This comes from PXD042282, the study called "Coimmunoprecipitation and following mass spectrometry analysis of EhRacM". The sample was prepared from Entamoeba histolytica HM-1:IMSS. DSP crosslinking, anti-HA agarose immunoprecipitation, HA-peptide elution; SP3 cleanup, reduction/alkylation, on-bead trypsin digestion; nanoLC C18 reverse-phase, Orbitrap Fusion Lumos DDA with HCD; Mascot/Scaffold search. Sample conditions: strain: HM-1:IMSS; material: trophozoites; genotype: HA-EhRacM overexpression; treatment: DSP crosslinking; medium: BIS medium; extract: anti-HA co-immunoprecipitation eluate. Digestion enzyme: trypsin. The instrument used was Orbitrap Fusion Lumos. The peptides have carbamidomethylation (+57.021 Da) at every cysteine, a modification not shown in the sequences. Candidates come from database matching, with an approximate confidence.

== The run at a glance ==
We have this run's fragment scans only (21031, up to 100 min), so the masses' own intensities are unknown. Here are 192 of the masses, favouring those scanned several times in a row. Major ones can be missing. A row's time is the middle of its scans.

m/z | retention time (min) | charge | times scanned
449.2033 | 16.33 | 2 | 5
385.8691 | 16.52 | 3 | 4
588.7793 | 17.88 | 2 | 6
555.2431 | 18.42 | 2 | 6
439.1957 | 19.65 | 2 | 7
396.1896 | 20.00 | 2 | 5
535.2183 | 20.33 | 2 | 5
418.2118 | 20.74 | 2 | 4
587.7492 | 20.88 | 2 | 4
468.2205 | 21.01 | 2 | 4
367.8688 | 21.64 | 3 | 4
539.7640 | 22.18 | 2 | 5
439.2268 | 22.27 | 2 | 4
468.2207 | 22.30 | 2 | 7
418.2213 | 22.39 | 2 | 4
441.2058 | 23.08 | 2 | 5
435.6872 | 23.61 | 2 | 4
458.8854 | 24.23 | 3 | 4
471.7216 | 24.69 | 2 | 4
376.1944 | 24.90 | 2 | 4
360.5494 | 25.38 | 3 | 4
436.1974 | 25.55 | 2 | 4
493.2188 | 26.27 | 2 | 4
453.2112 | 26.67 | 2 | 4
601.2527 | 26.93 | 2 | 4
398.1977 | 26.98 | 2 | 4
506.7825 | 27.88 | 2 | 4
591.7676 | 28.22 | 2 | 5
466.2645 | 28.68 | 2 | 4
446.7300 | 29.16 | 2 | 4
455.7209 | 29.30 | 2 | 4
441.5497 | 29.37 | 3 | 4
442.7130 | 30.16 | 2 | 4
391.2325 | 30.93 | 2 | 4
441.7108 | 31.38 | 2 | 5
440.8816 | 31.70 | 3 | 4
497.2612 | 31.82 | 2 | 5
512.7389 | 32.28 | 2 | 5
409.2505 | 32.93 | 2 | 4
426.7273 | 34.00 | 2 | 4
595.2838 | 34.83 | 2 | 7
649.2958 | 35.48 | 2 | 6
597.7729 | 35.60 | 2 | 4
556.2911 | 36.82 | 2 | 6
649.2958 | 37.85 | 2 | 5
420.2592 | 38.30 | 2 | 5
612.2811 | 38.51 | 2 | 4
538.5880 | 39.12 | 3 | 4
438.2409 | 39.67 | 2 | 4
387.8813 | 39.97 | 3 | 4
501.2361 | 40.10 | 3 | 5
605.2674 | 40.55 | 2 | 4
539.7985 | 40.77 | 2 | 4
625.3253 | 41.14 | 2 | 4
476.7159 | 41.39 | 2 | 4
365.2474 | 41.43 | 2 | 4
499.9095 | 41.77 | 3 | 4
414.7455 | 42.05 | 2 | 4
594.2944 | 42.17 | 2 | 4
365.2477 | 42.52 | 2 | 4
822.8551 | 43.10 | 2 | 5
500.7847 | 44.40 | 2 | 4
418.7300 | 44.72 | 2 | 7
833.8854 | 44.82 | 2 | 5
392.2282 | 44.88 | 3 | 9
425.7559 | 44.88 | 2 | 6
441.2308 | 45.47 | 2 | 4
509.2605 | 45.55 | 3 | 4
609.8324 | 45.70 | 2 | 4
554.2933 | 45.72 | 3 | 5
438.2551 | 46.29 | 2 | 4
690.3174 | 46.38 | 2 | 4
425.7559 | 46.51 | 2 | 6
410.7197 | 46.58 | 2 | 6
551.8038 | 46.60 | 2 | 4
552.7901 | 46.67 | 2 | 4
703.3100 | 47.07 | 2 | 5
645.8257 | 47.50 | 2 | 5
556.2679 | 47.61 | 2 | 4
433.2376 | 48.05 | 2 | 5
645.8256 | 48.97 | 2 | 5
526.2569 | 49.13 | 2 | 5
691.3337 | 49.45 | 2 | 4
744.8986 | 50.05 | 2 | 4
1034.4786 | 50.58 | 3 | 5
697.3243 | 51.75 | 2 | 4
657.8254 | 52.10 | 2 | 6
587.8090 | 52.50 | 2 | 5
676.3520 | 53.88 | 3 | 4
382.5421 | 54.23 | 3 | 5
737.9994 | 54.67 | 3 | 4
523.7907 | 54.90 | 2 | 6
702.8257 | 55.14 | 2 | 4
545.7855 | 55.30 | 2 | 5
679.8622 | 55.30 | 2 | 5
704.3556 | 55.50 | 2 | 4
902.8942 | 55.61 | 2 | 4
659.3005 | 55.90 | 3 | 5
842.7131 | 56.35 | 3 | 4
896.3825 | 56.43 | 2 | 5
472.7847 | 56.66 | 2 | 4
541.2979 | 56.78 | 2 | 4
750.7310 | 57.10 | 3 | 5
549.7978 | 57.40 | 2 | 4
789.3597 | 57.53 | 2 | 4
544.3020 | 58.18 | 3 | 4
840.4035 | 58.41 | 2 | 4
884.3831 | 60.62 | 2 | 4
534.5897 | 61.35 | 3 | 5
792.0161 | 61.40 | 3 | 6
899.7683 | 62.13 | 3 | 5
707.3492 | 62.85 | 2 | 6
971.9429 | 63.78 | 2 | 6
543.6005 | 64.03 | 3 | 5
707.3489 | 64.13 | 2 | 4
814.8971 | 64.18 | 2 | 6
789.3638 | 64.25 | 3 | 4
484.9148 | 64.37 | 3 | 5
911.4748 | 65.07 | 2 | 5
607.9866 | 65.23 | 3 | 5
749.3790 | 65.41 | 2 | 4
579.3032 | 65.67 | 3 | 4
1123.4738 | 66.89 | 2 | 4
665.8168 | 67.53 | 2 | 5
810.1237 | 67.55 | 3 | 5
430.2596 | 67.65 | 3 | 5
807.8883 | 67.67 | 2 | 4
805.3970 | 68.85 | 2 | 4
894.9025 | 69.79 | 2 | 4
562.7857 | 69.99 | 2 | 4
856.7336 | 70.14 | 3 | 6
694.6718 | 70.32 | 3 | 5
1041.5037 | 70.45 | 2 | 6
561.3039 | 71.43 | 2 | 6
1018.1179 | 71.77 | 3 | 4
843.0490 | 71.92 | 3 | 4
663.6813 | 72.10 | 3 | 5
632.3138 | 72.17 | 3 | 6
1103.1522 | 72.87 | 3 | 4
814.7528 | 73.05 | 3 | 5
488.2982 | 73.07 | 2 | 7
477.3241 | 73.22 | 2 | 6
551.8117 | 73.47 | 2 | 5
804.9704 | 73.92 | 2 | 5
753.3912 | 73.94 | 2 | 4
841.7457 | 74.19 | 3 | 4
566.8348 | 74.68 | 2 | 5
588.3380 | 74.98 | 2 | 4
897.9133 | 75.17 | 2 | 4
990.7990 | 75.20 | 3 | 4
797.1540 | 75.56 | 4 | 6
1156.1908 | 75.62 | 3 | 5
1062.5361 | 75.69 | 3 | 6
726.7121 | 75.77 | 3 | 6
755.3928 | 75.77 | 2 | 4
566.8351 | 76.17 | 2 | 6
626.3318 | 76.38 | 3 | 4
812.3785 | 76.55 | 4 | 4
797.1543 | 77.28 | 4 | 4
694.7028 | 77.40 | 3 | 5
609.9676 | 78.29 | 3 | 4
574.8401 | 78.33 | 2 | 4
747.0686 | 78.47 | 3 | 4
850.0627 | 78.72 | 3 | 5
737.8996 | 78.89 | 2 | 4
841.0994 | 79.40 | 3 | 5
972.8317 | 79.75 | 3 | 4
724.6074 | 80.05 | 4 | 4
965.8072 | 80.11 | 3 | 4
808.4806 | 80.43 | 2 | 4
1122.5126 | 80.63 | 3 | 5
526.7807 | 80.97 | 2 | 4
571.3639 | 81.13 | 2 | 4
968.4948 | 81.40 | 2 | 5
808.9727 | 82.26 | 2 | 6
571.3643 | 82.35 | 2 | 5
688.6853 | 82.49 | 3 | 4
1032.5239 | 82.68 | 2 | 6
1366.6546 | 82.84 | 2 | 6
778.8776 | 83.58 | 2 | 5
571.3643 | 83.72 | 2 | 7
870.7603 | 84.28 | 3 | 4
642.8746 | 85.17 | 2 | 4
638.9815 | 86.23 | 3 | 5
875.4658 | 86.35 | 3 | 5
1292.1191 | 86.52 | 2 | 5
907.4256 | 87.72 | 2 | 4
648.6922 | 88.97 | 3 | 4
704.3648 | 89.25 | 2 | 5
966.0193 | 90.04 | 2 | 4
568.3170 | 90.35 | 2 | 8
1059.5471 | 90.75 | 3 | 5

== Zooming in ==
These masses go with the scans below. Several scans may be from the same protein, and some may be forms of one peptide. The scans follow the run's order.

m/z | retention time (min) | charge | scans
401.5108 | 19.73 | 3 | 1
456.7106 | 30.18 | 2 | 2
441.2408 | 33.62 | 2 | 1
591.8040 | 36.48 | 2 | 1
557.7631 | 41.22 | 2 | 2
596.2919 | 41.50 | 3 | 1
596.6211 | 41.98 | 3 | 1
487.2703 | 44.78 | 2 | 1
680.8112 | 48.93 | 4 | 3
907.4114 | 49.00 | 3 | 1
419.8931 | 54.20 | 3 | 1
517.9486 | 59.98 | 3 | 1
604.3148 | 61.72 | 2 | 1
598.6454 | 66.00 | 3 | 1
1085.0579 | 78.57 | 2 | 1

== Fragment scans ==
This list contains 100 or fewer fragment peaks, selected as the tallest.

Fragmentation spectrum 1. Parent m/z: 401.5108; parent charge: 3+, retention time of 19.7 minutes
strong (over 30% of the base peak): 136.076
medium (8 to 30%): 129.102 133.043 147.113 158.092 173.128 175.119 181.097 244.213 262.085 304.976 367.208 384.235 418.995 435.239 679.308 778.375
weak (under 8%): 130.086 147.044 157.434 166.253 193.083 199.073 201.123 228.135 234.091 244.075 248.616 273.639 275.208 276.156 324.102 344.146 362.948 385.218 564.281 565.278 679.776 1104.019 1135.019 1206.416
Match: YCTVDECKK 0.99
From: Polyadenylate-binding protein, putative (EHI_033250, C4M6Y2)
Ions assigned:
136.076: Imm-Y
129.102: y1-H2O
679.308: y5
173.128: internal TV-CO
778.375: y6
133.043: Imm-C(cam)
147.113: y1
435.239: y3
262.085: internal CT
234.091: internal CT-CO
273.639: y4-H2O++
244.075: internal CT-H2O
130.086: y1-NH3
564.281: y4
275.208: y2
344.146: internal VDE
201.123: internal TV
324.102: b2

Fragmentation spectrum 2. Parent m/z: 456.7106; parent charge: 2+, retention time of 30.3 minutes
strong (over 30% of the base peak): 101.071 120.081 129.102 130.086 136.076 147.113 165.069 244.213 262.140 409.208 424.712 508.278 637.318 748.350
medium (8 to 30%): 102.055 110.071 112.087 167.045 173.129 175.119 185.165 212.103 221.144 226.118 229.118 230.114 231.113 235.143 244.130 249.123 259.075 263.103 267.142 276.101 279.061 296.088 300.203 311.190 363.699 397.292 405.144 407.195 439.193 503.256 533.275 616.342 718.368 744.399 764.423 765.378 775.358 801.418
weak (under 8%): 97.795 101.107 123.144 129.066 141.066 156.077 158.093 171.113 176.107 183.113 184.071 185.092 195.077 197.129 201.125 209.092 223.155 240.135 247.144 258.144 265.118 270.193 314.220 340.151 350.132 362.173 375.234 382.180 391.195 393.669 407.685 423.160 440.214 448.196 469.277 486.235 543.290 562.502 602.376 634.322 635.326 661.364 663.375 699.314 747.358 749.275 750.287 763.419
Match: M(+15.99)QEVFDK 0.99
From: Polyadenylate-binding protein, putative (EHI_033250, C4M6Y2)
Ions assigned:
129.102: y1-H2O
147.113: y1
120.081: Imm-F
130.086: y1-NH3
262.140: y2
409.208: y3
424.712: parent-CH4SO++
508.278: y4
101.071: Imm-Q
748.350: y6-NH3
637.318: y5
102.055: Imm-E
765.378: y6
405.144: b3
259.075: b2-NH3
212.103: b2-CH4SO
276.101: b2
244.130: y2-H2O
362.173: internal VFD
448.196: parent-NH3++
749.275: b6-NH3
440.214: b4-CH4SO
101.107: Imm-K
391.195: y3-H2O

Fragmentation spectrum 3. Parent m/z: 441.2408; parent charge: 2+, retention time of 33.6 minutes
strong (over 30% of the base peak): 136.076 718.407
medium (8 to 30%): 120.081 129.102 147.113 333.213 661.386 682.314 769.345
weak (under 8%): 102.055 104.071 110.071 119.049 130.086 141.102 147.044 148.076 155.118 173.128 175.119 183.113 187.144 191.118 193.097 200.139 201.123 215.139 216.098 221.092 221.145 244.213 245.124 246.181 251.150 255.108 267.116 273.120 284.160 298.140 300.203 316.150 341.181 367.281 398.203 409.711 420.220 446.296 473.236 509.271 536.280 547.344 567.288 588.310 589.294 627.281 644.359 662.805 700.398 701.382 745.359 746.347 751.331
Match: YGNTLSVK 0.99
From: Polyadenylate-binding protein, putative (EHI_033250, C4M6Y2)
Ions assigned:
136.076: Imm-Y
718.407: y7
147.113: y1
661.386: y6
129.102: y1-H2O
333.213: y3
221.092: b2
701.382: y7-NH3
130.086: y1-NH3
193.097: a2
173.128: internal LS-CO
547.344: y5
246.181: y2
446.296: y4
201.123: internal LS
700.398: y7-H2O
273.120: internal GNT
183.113: internal LS-H2O
644.359: y6-NH3
216.098: internal NT
215.139: y4-NH3++
255.108: internal GNT-H2O

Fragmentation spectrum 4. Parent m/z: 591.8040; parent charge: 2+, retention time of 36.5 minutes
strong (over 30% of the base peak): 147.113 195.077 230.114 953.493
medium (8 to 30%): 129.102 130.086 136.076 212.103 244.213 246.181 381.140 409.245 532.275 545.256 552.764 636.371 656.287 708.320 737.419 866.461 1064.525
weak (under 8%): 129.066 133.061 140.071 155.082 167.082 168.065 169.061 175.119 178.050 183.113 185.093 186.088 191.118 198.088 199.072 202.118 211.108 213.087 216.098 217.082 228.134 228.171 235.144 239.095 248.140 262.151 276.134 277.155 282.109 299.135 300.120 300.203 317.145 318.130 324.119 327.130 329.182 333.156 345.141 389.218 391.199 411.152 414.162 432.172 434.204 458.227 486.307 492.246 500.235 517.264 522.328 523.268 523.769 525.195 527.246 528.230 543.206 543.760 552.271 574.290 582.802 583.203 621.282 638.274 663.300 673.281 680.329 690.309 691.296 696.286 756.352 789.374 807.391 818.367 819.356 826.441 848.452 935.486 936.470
Match: TQSETNLYVK 0.99
From: Polyadenylate-binding protein, putative (EHI_033250, C4M6Y2)
Ions assigned:
953.493: y8
230.114: b2
147.113: y1
409.245: y3
737.419: y6
136.076: Imm-Y
866.461: y7
246.181: y2
129.102: y1-H2O
130.086: y1-NH3
1064.525: y9-NH3
532.275: y9-H2O++
636.371: y5
212.103: b2-H2O
202.118: a2
213.087: b2-NH3
522.328: y4
432.172: internal SETN
216.098: internal QS
329.182: internal TNL
935.486: y8-H2O
492.246: internal TNLY
217.082: internal SE
317.145: b3
582.802: parent-H2O++
391.199: internal NLY
848.452: y7-H2O
458.227: internal ETNL
936.470: y8-NH3
300.120: b3-NH3
756.352: b7-H2O
199.072: internal SE-H2O
299.135: b3-H2O
228.134: internal NL
327.130: internal QSE-H2O
345.141: internal QSE
318.130: internal SET
198.088: internal QS-H2O
277.155: internal LY
228.171: y2-H2O

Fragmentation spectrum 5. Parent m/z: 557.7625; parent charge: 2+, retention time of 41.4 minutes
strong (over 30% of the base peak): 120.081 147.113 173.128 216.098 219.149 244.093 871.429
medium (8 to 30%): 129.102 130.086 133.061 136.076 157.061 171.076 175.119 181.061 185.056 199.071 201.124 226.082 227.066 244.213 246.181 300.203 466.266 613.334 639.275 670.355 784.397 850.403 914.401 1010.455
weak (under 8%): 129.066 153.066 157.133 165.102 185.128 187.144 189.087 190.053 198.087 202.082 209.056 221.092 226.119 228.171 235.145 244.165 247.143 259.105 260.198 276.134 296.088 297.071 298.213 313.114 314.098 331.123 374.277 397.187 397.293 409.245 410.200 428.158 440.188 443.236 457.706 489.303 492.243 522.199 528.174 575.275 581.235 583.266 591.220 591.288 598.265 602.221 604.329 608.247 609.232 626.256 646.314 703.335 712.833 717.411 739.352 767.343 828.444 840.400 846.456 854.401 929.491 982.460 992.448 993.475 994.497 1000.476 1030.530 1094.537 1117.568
Match: NESNGFGYVK 0.99
From: Polyadenylate-binding protein, putative (EHI_033250, C4M6Y2)
Ions assigned:
120.081: Imm-F
871.429: y8
216.098: a2
244.093: b2
147.113: y1
129.102: y1-H2O
226.082: b2-H2O
466.266: y4
784.397: y7
670.355: y6
246.181: y2
130.086: y1-NH3
136.076: Imm-Y
227.066: b2-NH3
613.334: y5
409.245: y3
854.401: y8-NH3
313.114: b3-H2O
331.123: b3
1000.476: y9
228.171: y2-H2O
259.105: internal SNG
314.098: b3-NH3
221.092: internal GY
202.082: internal SN
982.460: y9-H2O
Probably co-isolated: FVDQSTM(+15.99)ELDDKVK (3+), giving b2 247.143, y3 374.277, y4 489.303, y5 604.329, y6 717.411, y7 846.456, y9 1094.537

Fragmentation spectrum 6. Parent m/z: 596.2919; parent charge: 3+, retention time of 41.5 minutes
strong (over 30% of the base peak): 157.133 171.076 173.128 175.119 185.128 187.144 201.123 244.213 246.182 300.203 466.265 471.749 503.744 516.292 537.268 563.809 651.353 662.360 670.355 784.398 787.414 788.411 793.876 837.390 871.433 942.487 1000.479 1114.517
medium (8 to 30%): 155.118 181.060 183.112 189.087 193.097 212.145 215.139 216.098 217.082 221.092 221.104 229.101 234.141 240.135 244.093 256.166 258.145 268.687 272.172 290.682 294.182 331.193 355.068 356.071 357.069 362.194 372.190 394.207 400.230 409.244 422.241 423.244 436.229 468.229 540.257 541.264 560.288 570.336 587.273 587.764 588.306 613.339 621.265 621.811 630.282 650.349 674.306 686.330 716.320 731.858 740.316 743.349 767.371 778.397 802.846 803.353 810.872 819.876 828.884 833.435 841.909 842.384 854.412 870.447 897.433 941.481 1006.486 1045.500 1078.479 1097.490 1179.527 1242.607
Relative to scan 5, the neutral mass is about 672.34 Da heavier. Shared peaks include scan 5's y2, y3, y4, y5, y6, y7, y8 and y9.
Match: LSTNEKNESNGFGYVK 0.99
From: Polyadenylate-binding protein, putative (EHI_033250, C4M6Y2)
Ions assigned:
173.128: a2
837.390: y15++
1114.517: y10
201.123: b2
670.355: y6
466.265: y4
784.398: y7
871.433: y8
246.182: y2
793.876: y14++
1000.479: y9
743.349: y13++
828.884: y15-NH3++
1242.607: y11
686.330: y12++
613.339: y5
183.112: b2-H2O
621.811: y11++
409.244: y3
394.207: b7++
767.371: y7-NH3
1097.490: y10-NH3
854.412: y8-NH3
587.764: b11++
372.190: internal NEK

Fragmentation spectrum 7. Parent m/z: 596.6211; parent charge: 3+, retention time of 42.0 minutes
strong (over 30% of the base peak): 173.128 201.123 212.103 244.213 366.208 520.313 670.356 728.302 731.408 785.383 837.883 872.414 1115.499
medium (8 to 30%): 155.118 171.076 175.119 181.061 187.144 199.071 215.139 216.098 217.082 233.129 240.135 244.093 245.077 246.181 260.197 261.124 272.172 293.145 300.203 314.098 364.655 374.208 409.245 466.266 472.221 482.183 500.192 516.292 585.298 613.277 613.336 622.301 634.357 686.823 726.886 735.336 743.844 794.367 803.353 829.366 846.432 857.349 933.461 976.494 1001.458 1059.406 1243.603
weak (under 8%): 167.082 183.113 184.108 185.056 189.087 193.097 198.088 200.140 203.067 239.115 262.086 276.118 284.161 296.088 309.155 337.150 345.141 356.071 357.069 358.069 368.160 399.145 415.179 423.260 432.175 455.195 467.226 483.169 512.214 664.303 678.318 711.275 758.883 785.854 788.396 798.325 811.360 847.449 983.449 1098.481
Relative to scan 6, the neutral mass is about 0.99 Da heavier. Recurring here: that scan's b2, y2, y3, y4, y5 and y6. Moved by the same mass: that scan's y7 to 785.383, y8 to 872.414, y9 to 1001.458, y10 to 1115.499, y11 to 1243.603.
Match: LSTNEKNESN(+0.98)GFGYVK 0.99
From: Polyadenylate-binding protein, putative (EHI_033250, C4M6Y2)
Ions assigned:
785.383: y7
173.128: a2
837.883: y15++
1115.499: y10
670.356: y6
872.414: y8
201.123: b2
466.266: y4
246.181: y2
794.367: y14++
743.844: y13++
622.301: y11++
1001.458: y9
613.336: y5
1243.603: y11
409.245: y3
735.336: y13-NH3++
686.823: y12++
829.366: y15-NH3++
1098.481: y10-NH3
345.141: internal TNE
467.226: internal FGYV
432.175: internal STNE
183.113: b2-H2O
983.449: y9-H2O
284.161: b3-H2O
785.854: y14-NH3++
368.160: internal FGY

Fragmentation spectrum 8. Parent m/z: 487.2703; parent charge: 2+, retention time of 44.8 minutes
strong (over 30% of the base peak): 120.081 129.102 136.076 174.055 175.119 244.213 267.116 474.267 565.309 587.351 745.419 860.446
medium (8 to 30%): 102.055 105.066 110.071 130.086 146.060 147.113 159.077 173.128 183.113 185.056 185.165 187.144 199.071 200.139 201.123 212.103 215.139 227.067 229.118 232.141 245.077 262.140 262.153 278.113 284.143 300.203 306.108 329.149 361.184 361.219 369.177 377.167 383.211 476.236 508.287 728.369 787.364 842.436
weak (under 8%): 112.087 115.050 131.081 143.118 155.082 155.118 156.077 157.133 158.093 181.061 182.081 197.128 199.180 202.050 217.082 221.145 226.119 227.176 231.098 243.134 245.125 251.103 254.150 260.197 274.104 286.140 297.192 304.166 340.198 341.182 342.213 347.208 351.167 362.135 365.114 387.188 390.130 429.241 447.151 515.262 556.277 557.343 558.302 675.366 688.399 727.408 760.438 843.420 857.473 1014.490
Match: LN(+0.98)GTIIEGR 0.99
From: Polyadenylate-binding protein, putative (EHI_033250, C4M6Y2)
Ions assigned:
745.419: y7
860.446: y8
474.267: y4
175.119: y1
587.351: y5
201.123: a2
232.141: y2
229.118: b2
102.055: Imm-E
361.184: y3
369.177: b4-H2O
842.436: y8-H2O
688.399: y6
387.188: b4
843.420: y8-NH3
727.408: y7-H2O
158.093: y1-NH3
286.140: b3
274.104: internal N(+0.98)GT
112.087: Imm-R-NH3

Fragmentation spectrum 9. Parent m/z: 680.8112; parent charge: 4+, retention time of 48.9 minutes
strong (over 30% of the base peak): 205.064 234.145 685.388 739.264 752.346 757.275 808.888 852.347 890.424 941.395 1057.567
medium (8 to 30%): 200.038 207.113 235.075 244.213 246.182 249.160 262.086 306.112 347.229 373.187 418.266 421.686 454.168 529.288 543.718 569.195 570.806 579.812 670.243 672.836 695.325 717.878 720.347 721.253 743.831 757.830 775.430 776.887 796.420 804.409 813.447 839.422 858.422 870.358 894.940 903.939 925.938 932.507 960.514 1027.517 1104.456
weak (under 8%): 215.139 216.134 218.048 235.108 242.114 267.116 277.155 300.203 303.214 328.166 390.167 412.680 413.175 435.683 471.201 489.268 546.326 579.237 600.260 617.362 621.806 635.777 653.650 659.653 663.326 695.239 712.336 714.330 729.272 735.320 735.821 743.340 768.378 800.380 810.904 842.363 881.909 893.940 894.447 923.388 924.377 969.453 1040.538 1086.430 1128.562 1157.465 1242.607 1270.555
Match: DNSHDTSIAYINM(+15.99)NTHDSAAQAISK 0.99
From: Polyadenylate-binding protein, putative (EHI_033250, C4M6Y2)
Ions assigned:
752.346: y14++
941.395: b9
757.275: b7
739.264: b7-H2O
234.145: y2
808.888: y15++
852.347: b8-H2O
890.424: y16++
870.358: b8
720.347: y14-CH4SO++
1104.456: b10
249.160: internal YI-CO
207.113: internal AY-CO
670.243: b6
925.938: y17++
695.325: y13++
1027.517: y10
347.229: y3
569.195: b5
418.266: y4
743.831: y14-NH3++
858.422: y16-CH4SO++
776.887: y15-CH4SO++
775.430: y8
454.168: b4
262.086: internal NM(+15.99)
923.388: b9-H2O
216.134: y2-H2O
235.108: internal AY
617.362: y6
1242.607: y12
894.447: y17-CH4SO++ isotope
663.326: y13-CH4SO++
842.363: a8
621.806: y12++
546.326: y5
277.155: internal YI
924.377: b9-NH3
881.909: y16-NH3++
800.380: y15-NH3++
471.201: b9++
435.683: b8++
893.940: y17-CH4SO++
1128.562: y11
743.340: y14-H2O++

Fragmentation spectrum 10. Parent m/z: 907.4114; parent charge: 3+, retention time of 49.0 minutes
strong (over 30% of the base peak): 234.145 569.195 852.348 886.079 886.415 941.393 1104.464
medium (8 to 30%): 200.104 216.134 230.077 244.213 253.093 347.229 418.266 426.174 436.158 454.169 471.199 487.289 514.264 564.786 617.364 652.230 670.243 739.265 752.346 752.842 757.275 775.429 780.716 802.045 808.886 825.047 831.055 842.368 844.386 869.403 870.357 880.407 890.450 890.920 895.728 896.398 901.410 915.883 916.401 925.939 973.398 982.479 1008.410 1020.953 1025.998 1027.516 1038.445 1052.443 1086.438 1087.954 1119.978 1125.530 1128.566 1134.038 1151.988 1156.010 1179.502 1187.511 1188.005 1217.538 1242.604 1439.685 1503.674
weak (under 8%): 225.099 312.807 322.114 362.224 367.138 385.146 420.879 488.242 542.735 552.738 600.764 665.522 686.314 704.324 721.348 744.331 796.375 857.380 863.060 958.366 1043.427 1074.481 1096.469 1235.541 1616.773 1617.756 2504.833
Same neutral mass as scan 9, in a different charge state and at about the same time. Recurring here: that scan's y6, y8, y10, y11, y12, y14++, y15++ and y17++.
Match: DNSHDTSIAYINM(+15.99)NTHDSAAQAISK 0.99
From: Polyadenylate-binding protein, putative (EHI_033250, C4M6Y2)
Ions assigned:
234.145: y2
886.415: parent-CH4SO+++ isotope
941.393: b9
569.195: b5
1104.464: b10
886.079: parent-CH4SO+++
852.348: b8-H2O
418.266: y4
1151.988: b21++
454.169: b4
426.174: a4
870.357: b8
890.450: y9
347.229: y3
216.134: y2-H2O
1027.516: y10
670.243: b6
775.429: y8
757.275: b7
739.265: b7-H2O
925.939: y17++
901.410: parent-H2O+++
564.786: y11++
1439.685: y14-CH4SO
802.045: y22+++
1217.538: b11
253.093: internal HD
514.264: y10++
1087.954: b20++
1188.005: b22++ isotope
808.886: y15++
1128.566: y11
1025.998: y19++
617.364: y6
1052.443: b19++
752.842: y14++ isotope
1086.438: b10-H2O
1503.674: y14
1134.038: y21++
982.479: y18++
1125.530: y21-NH3++
200.104: internal AQ
831.055: y23+++
436.158: b4-H2O
752.346: y14++
1242.604: y12
230.077: b2
652.230: b6-H2O
915.883: b16++
1008.410: b18-NH3++
471.199: b9++
1187.511: b22++
973.398: b17++
842.368: a8
1235.541: b23-NH3++
552.738: b10++
686.314: y13-H2O++
1616.773: y15
1043.427: b19-H2O++
225.099: internal SH
600.764: b11-NH3++

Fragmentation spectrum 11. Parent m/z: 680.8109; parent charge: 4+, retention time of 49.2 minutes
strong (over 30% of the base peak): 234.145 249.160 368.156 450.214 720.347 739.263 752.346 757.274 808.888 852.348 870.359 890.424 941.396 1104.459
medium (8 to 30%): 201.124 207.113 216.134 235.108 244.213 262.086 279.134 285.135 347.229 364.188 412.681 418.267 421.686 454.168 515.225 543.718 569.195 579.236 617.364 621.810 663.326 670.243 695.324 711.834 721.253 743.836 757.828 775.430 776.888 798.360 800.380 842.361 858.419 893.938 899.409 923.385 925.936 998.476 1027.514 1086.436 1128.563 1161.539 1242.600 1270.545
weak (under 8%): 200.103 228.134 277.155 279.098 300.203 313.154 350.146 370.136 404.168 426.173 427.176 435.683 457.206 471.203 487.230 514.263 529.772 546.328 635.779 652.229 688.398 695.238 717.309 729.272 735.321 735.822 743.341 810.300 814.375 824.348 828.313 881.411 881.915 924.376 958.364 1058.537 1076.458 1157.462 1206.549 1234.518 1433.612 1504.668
Same precursor as scan 9 and at about the same time. Recurring here: scan 9's y11, y12, y12++, y13++, y14++, y15++, y16++ and y17++.
Match: DNSHDTSIAYINM(+15.99)NTHDSAAQAISK 0.99
From: Polyadenylate-binding protein, putative (EHI_033250, C4M6Y2)
Ions assigned:
752.346: y14++
941.396: b9
757.274: b7
739.263: b7-H2O
234.145: y2
808.888: y15++
852.348: b8-H2O
890.424: y16++
870.359: b8
1104.459: b10
720.347: y14-CH4SO++
249.160: internal YI-CO
207.113: internal AY-CO
670.243: b6
776.888: y15-CH4SO++
743.836: y14-NH3++
569.195: b5
347.229: y3
1027.514: y10
695.324: y13++
925.936: y17++
858.419: y16-CH4SO++
418.267: y4
235.108: internal AY
775.430: y8
454.168: b4
262.086: internal NM(+15.99)
663.326: y13-CH4SO++
842.361: a8
923.385: b9-H2O
201.124: y4-NH3++
216.134: y2-H2O
617.364: y6
1242.600: y12
893.938: y17-CH4SO++
800.380: y15-NH3++
621.810: y12++
1128.563: y11
200.103: internal AQ
277.155: internal YI
471.203: b9++
546.328: y5
1076.458: a10
924.376: b9-NH3
881.915: y16-NH3++
652.229: b6-H2O
370.136: b7-H2O++
228.134: internal IN
688.398: y7
743.341: y14-H2O++
881.411: y16-H2O++
435.683: b8++
426.173: a4
514.263: y10++

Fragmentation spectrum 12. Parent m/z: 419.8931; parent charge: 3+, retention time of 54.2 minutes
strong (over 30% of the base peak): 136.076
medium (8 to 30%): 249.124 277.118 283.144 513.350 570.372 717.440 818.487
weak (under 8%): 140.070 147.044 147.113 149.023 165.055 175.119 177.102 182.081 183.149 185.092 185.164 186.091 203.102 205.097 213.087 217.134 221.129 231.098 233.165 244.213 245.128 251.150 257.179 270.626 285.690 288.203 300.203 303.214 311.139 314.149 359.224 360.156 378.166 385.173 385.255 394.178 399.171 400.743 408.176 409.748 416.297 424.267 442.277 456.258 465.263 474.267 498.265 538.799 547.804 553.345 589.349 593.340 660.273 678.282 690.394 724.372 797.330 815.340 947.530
Match: YFETFGPIRK 0.99
From: Polyadenylate-binding protein, putative (EHI_033250, C4M6Y2)
Ions assigned:
136.076: Imm-Y
570.372: y5
283.144: a2
717.440: y6
249.124: internal TF
818.487: y7
513.350: y4
277.118: internal FE
465.263: y8-H2O++
221.129: internal TF-CO
359.224: y6++
285.690: y5++
409.748: y7++
213.087: internal ET-H2O
257.179: y4++
378.166: internal FET
360.156: internal FET-H2O
303.214: y2
416.297: y3
231.098: internal ET
203.102: internal ET-CO
147.113: y1
311.139: b2
547.804: y9++
947.530: y8
474.267: y8++
400.743: y7-H2O++
205.097: internal FG
424.267: internal GPIR
553.345: y5-NH3
538.799: y9-H2O++
177.102: internal FG-CO

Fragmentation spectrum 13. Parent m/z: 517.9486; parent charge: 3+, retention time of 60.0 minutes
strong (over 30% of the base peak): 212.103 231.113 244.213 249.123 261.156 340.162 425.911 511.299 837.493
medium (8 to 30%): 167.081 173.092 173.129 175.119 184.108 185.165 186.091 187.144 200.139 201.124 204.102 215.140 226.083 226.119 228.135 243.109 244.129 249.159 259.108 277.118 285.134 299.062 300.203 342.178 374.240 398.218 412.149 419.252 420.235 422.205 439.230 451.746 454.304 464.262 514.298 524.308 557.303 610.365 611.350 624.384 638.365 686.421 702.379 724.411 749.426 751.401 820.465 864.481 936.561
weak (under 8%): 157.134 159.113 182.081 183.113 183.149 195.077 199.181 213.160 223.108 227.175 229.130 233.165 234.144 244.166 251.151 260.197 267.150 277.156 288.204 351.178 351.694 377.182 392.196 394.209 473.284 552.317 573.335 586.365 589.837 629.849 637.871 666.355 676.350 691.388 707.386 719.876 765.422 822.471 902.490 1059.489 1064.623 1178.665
Match: EFPNQVLNVHINK 0.99
From: Polyadenylate-binding protein, putative (EHI_033250, C4M6Y2)
Ions assigned:
249.123: a2
261.156: y2
837.493: y7
511.299: y4
340.162: internal PNQ
425.911: y11+++
724.411: y6
936.561: y8
439.230: internal PNQV
638.365: y11++
374.240: y3
464.262: internal LNVH
419.252: y7++
610.365: y5
244.129: y2-NH3
277.118: b2
259.108: b2-H2O
820.465: y7-NH3
342.178: internal NQV
1064.623: y9
351.178: internal NVH
666.355: internal PNQVLN
707.386: y6-NH3
589.837: y10++
1178.665: y10
552.317: internal PNQVL
629.849: y11-NH3++

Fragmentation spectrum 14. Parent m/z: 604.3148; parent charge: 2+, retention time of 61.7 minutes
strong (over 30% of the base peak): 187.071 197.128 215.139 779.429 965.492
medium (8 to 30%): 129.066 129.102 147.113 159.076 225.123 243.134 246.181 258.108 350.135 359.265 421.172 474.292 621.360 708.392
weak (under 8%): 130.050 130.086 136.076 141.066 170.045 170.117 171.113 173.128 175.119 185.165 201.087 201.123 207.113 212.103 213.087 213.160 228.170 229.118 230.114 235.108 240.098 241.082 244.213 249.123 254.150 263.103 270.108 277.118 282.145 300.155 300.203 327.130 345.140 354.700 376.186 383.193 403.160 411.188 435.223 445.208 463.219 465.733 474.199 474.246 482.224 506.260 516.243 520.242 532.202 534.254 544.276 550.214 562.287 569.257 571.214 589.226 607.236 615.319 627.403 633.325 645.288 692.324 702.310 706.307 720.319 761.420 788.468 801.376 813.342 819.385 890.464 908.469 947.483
Match: EIGEASFDIVK 0.99
From: Polyadenylate-binding protein, putative (EHI_033250, C4M6Y2)
Ions assigned:
215.139: a2
965.492: y9
187.071: internal GE
779.429: y7
708.392: y6
225.123: b2-H2O
147.113: y1
246.181: y2
159.076: internal AS
421.172: internal ASFD
258.108: internal GEA
350.135: internal SFD
621.360: y5
474.292: y4
359.265: y3
243.134: b2
129.102: y1-H2O
908.469: y8
463.219: internal SFDI
130.086: y1-NH3
282.145: b3-H2O
141.066: internal AS-H2O
411.188: b4-H2O
300.155: b3
947.483: y9-H2O
201.087: internal EA
376.186: internal FDI
761.420: y7-H2O
263.103: internal FD
201.123: internal DI-CO
229.118: internal DI
890.464: y8-H2O
171.113: internal IG
345.140: internal GEAS
185.165: internal IV-CO
228.170: y2-H2O
474.246: y9-H2O++
207.113: internal SF-CO
482.224: b5-H2O
569.257: b6-H2O
235.108: internal SF
240.098: internal GEA-H2O
213.160: internal IV
354.700: y6++

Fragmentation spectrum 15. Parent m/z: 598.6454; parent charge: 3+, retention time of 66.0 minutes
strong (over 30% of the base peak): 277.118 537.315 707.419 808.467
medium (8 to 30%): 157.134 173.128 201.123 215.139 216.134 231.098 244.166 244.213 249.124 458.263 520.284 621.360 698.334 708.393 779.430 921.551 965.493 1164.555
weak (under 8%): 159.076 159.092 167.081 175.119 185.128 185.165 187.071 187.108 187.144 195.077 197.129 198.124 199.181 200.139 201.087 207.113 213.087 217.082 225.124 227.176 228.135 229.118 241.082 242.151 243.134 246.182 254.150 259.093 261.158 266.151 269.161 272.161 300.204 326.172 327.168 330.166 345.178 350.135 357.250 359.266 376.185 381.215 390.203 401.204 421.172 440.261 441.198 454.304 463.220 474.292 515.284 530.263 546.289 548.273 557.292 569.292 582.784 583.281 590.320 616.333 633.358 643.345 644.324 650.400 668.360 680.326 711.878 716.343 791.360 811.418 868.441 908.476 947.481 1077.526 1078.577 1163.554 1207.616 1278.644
Against scan 14, this peptide measures about 586.30 Da heavier. The peaks in common include scan 14's y2, y3, y4, y5, y6, y7, y8 and y9.
Match: EEISKEIGEASFDIVK 0.99
From: Polyadenylate-binding protein, putative (EHI_033250, C4M6Y2)
Ions assigned:
708.393: y6
779.430: y7
965.493: y9
698.334: b6-H2O
231.098: a2
458.263: internal EISK
621.360: y5
259.093: b2
241.082: b2-H2O
246.182: y2
345.178: internal SKE
350.135: internal SFD
1078.577: y10
1207.616: y11
330.166: internal EIS
474.292: y4
421.172: internal ASFD
711.878: y13++
359.266: y3
811.418: b7-H2O
908.476: y8
668.360: y12++
569.292: b5-H2O
327.168: internal SKE-H2O
947.481: y9-H2O
376.185: internal FDI
441.198: b4-H2O
868.441: b8-H2O
463.220: internal SFDI
716.343: b6
381.215: y7-H2O++

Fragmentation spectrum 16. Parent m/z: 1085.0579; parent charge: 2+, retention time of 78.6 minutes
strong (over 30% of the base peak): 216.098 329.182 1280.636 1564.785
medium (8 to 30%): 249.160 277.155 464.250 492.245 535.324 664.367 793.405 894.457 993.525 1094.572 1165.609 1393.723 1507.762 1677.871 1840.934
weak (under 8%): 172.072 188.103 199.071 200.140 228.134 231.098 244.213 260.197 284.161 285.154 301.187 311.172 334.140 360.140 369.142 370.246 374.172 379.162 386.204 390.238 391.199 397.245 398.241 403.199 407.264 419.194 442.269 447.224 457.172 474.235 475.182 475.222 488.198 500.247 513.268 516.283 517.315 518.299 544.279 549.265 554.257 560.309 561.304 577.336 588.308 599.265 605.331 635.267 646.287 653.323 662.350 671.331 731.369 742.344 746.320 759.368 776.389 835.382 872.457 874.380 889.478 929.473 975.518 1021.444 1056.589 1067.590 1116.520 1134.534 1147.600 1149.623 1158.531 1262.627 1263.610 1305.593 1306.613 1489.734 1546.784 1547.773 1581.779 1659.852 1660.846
Match: TNIYIGNIDATVTEEQFLK 0.99
From: Polyadenylate-binding protein, putative (EHI_033250, C4M6Y2)
Ions assigned:
216.098: b2
329.182: b3
1564.785: y14
1280.636: y11
492.245: b4
894.457: y7
1677.871: y15
1165.609: y10
1094.572: y9
1393.723: y12
249.160: internal IY-CO
1840.934: y16
464.250: a4
1507.762: y13
993.525: y8
664.367: y5
277.155: internal IY
535.324: y4
793.405: y6
1547.773: y14-NH3
605.331: b5
391.199: internal NIY
759.368: b7-NH3
285.154: internal IGN
301.187: a3
407.264: y3
474.235: b4-H2O
228.134: internal NI
889.478: b8
172.072: internal GN
260.197: y2
577.336: a5
200.140: internal NI-CO
776.389: b7
475.222: b4-NH3
1546.784: y14-H2O
1660.846: y15-NH3
311.172: b3-H2O
188.103: a2
517.315: y4-H2O
1262.627: y11-H2O
518.299: y4-NH3
360.140: internal TEE
199.071: b2-NH3
662.350: b6
488.198: internal TEEQ
872.457: b8-NH3
975.518: y8-H2O
1263.610: y11-NH3
1147.600: y10-H2O
588.308: b5-NH3
231.098: internal TE
398.241: internal IGNI
390.238: y3-NH3
1659.852: y15-H2O

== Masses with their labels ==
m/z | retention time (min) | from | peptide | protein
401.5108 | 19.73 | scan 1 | YCTVDECKK | Polyadenylate-binding protein, putative (C4M6Y2)
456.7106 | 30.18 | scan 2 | M(+15.99)QEVFDK | Polyadenylate-binding protein, putative (C4M6Y2)
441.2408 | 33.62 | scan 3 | YGNTLSVK | Polyadenylate-binding protein, putative (C4M6Y2)
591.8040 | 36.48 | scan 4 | TQSETNLYVK | Polyadenylate-binding protein, putative (C4M6Y2)
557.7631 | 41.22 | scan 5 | NESNGFGYVK | Polyadenylate-binding protein, putative (C4M6Y2)
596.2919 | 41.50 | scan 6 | LSTNEKNESNGFGYVK | Polyadenylate-binding protein, putative (C4M6Y2)
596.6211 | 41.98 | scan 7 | LSTNEKNESN(+0.98)GFGYVK | Polyadenylate-binding protein, putative (C4M6Y2)
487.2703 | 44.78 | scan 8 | LN(+0.98)GTIIEGR | Polyadenylate-binding protein, putative (C4M6Y2)
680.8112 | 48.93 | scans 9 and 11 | DNSHDTSIAYINM(+15.99)NTHDSAAQAISK | Polyadenylate-binding protein, putative (C4M6Y2)
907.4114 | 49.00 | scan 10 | DNSHDTSIAYINM(+15.99)NTHDSAAQAISK | Polyadenylate-binding protein, putative (C4M6Y2)
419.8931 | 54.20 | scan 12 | YFETFGPIRK | Polyadenylate-binding protein, putative (C4M6Y2)
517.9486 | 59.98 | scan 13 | EFPNQVLNVHINK | Polyadenylate-binding protein, putative (C4M6Y2)
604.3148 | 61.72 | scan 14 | EIGEASFDIVK | Polyadenylate-binding protein, putative (C4M6Y2)
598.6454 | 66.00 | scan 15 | EEISKEIGEASFDIVK | Polyadenylate-binding protein, putative (C4M6Y2)
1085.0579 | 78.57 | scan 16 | TNIYIGNIDATVTEEQFLK | Polyadenylate-binding protein, putative (C4M6Y2)

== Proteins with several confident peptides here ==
- Scans 1, 2, 3, 4, 5, 6, 7, 8, 9, 10, 11, 12, 13, 14, 15 and 16: 13 peptides of Polyadenylate-binding protein, putative (EHI_033250, C4M6Y2). These scans cover residues 38-84, 99-108, 119-158, 164-179 and 189-217 of its 514 residues.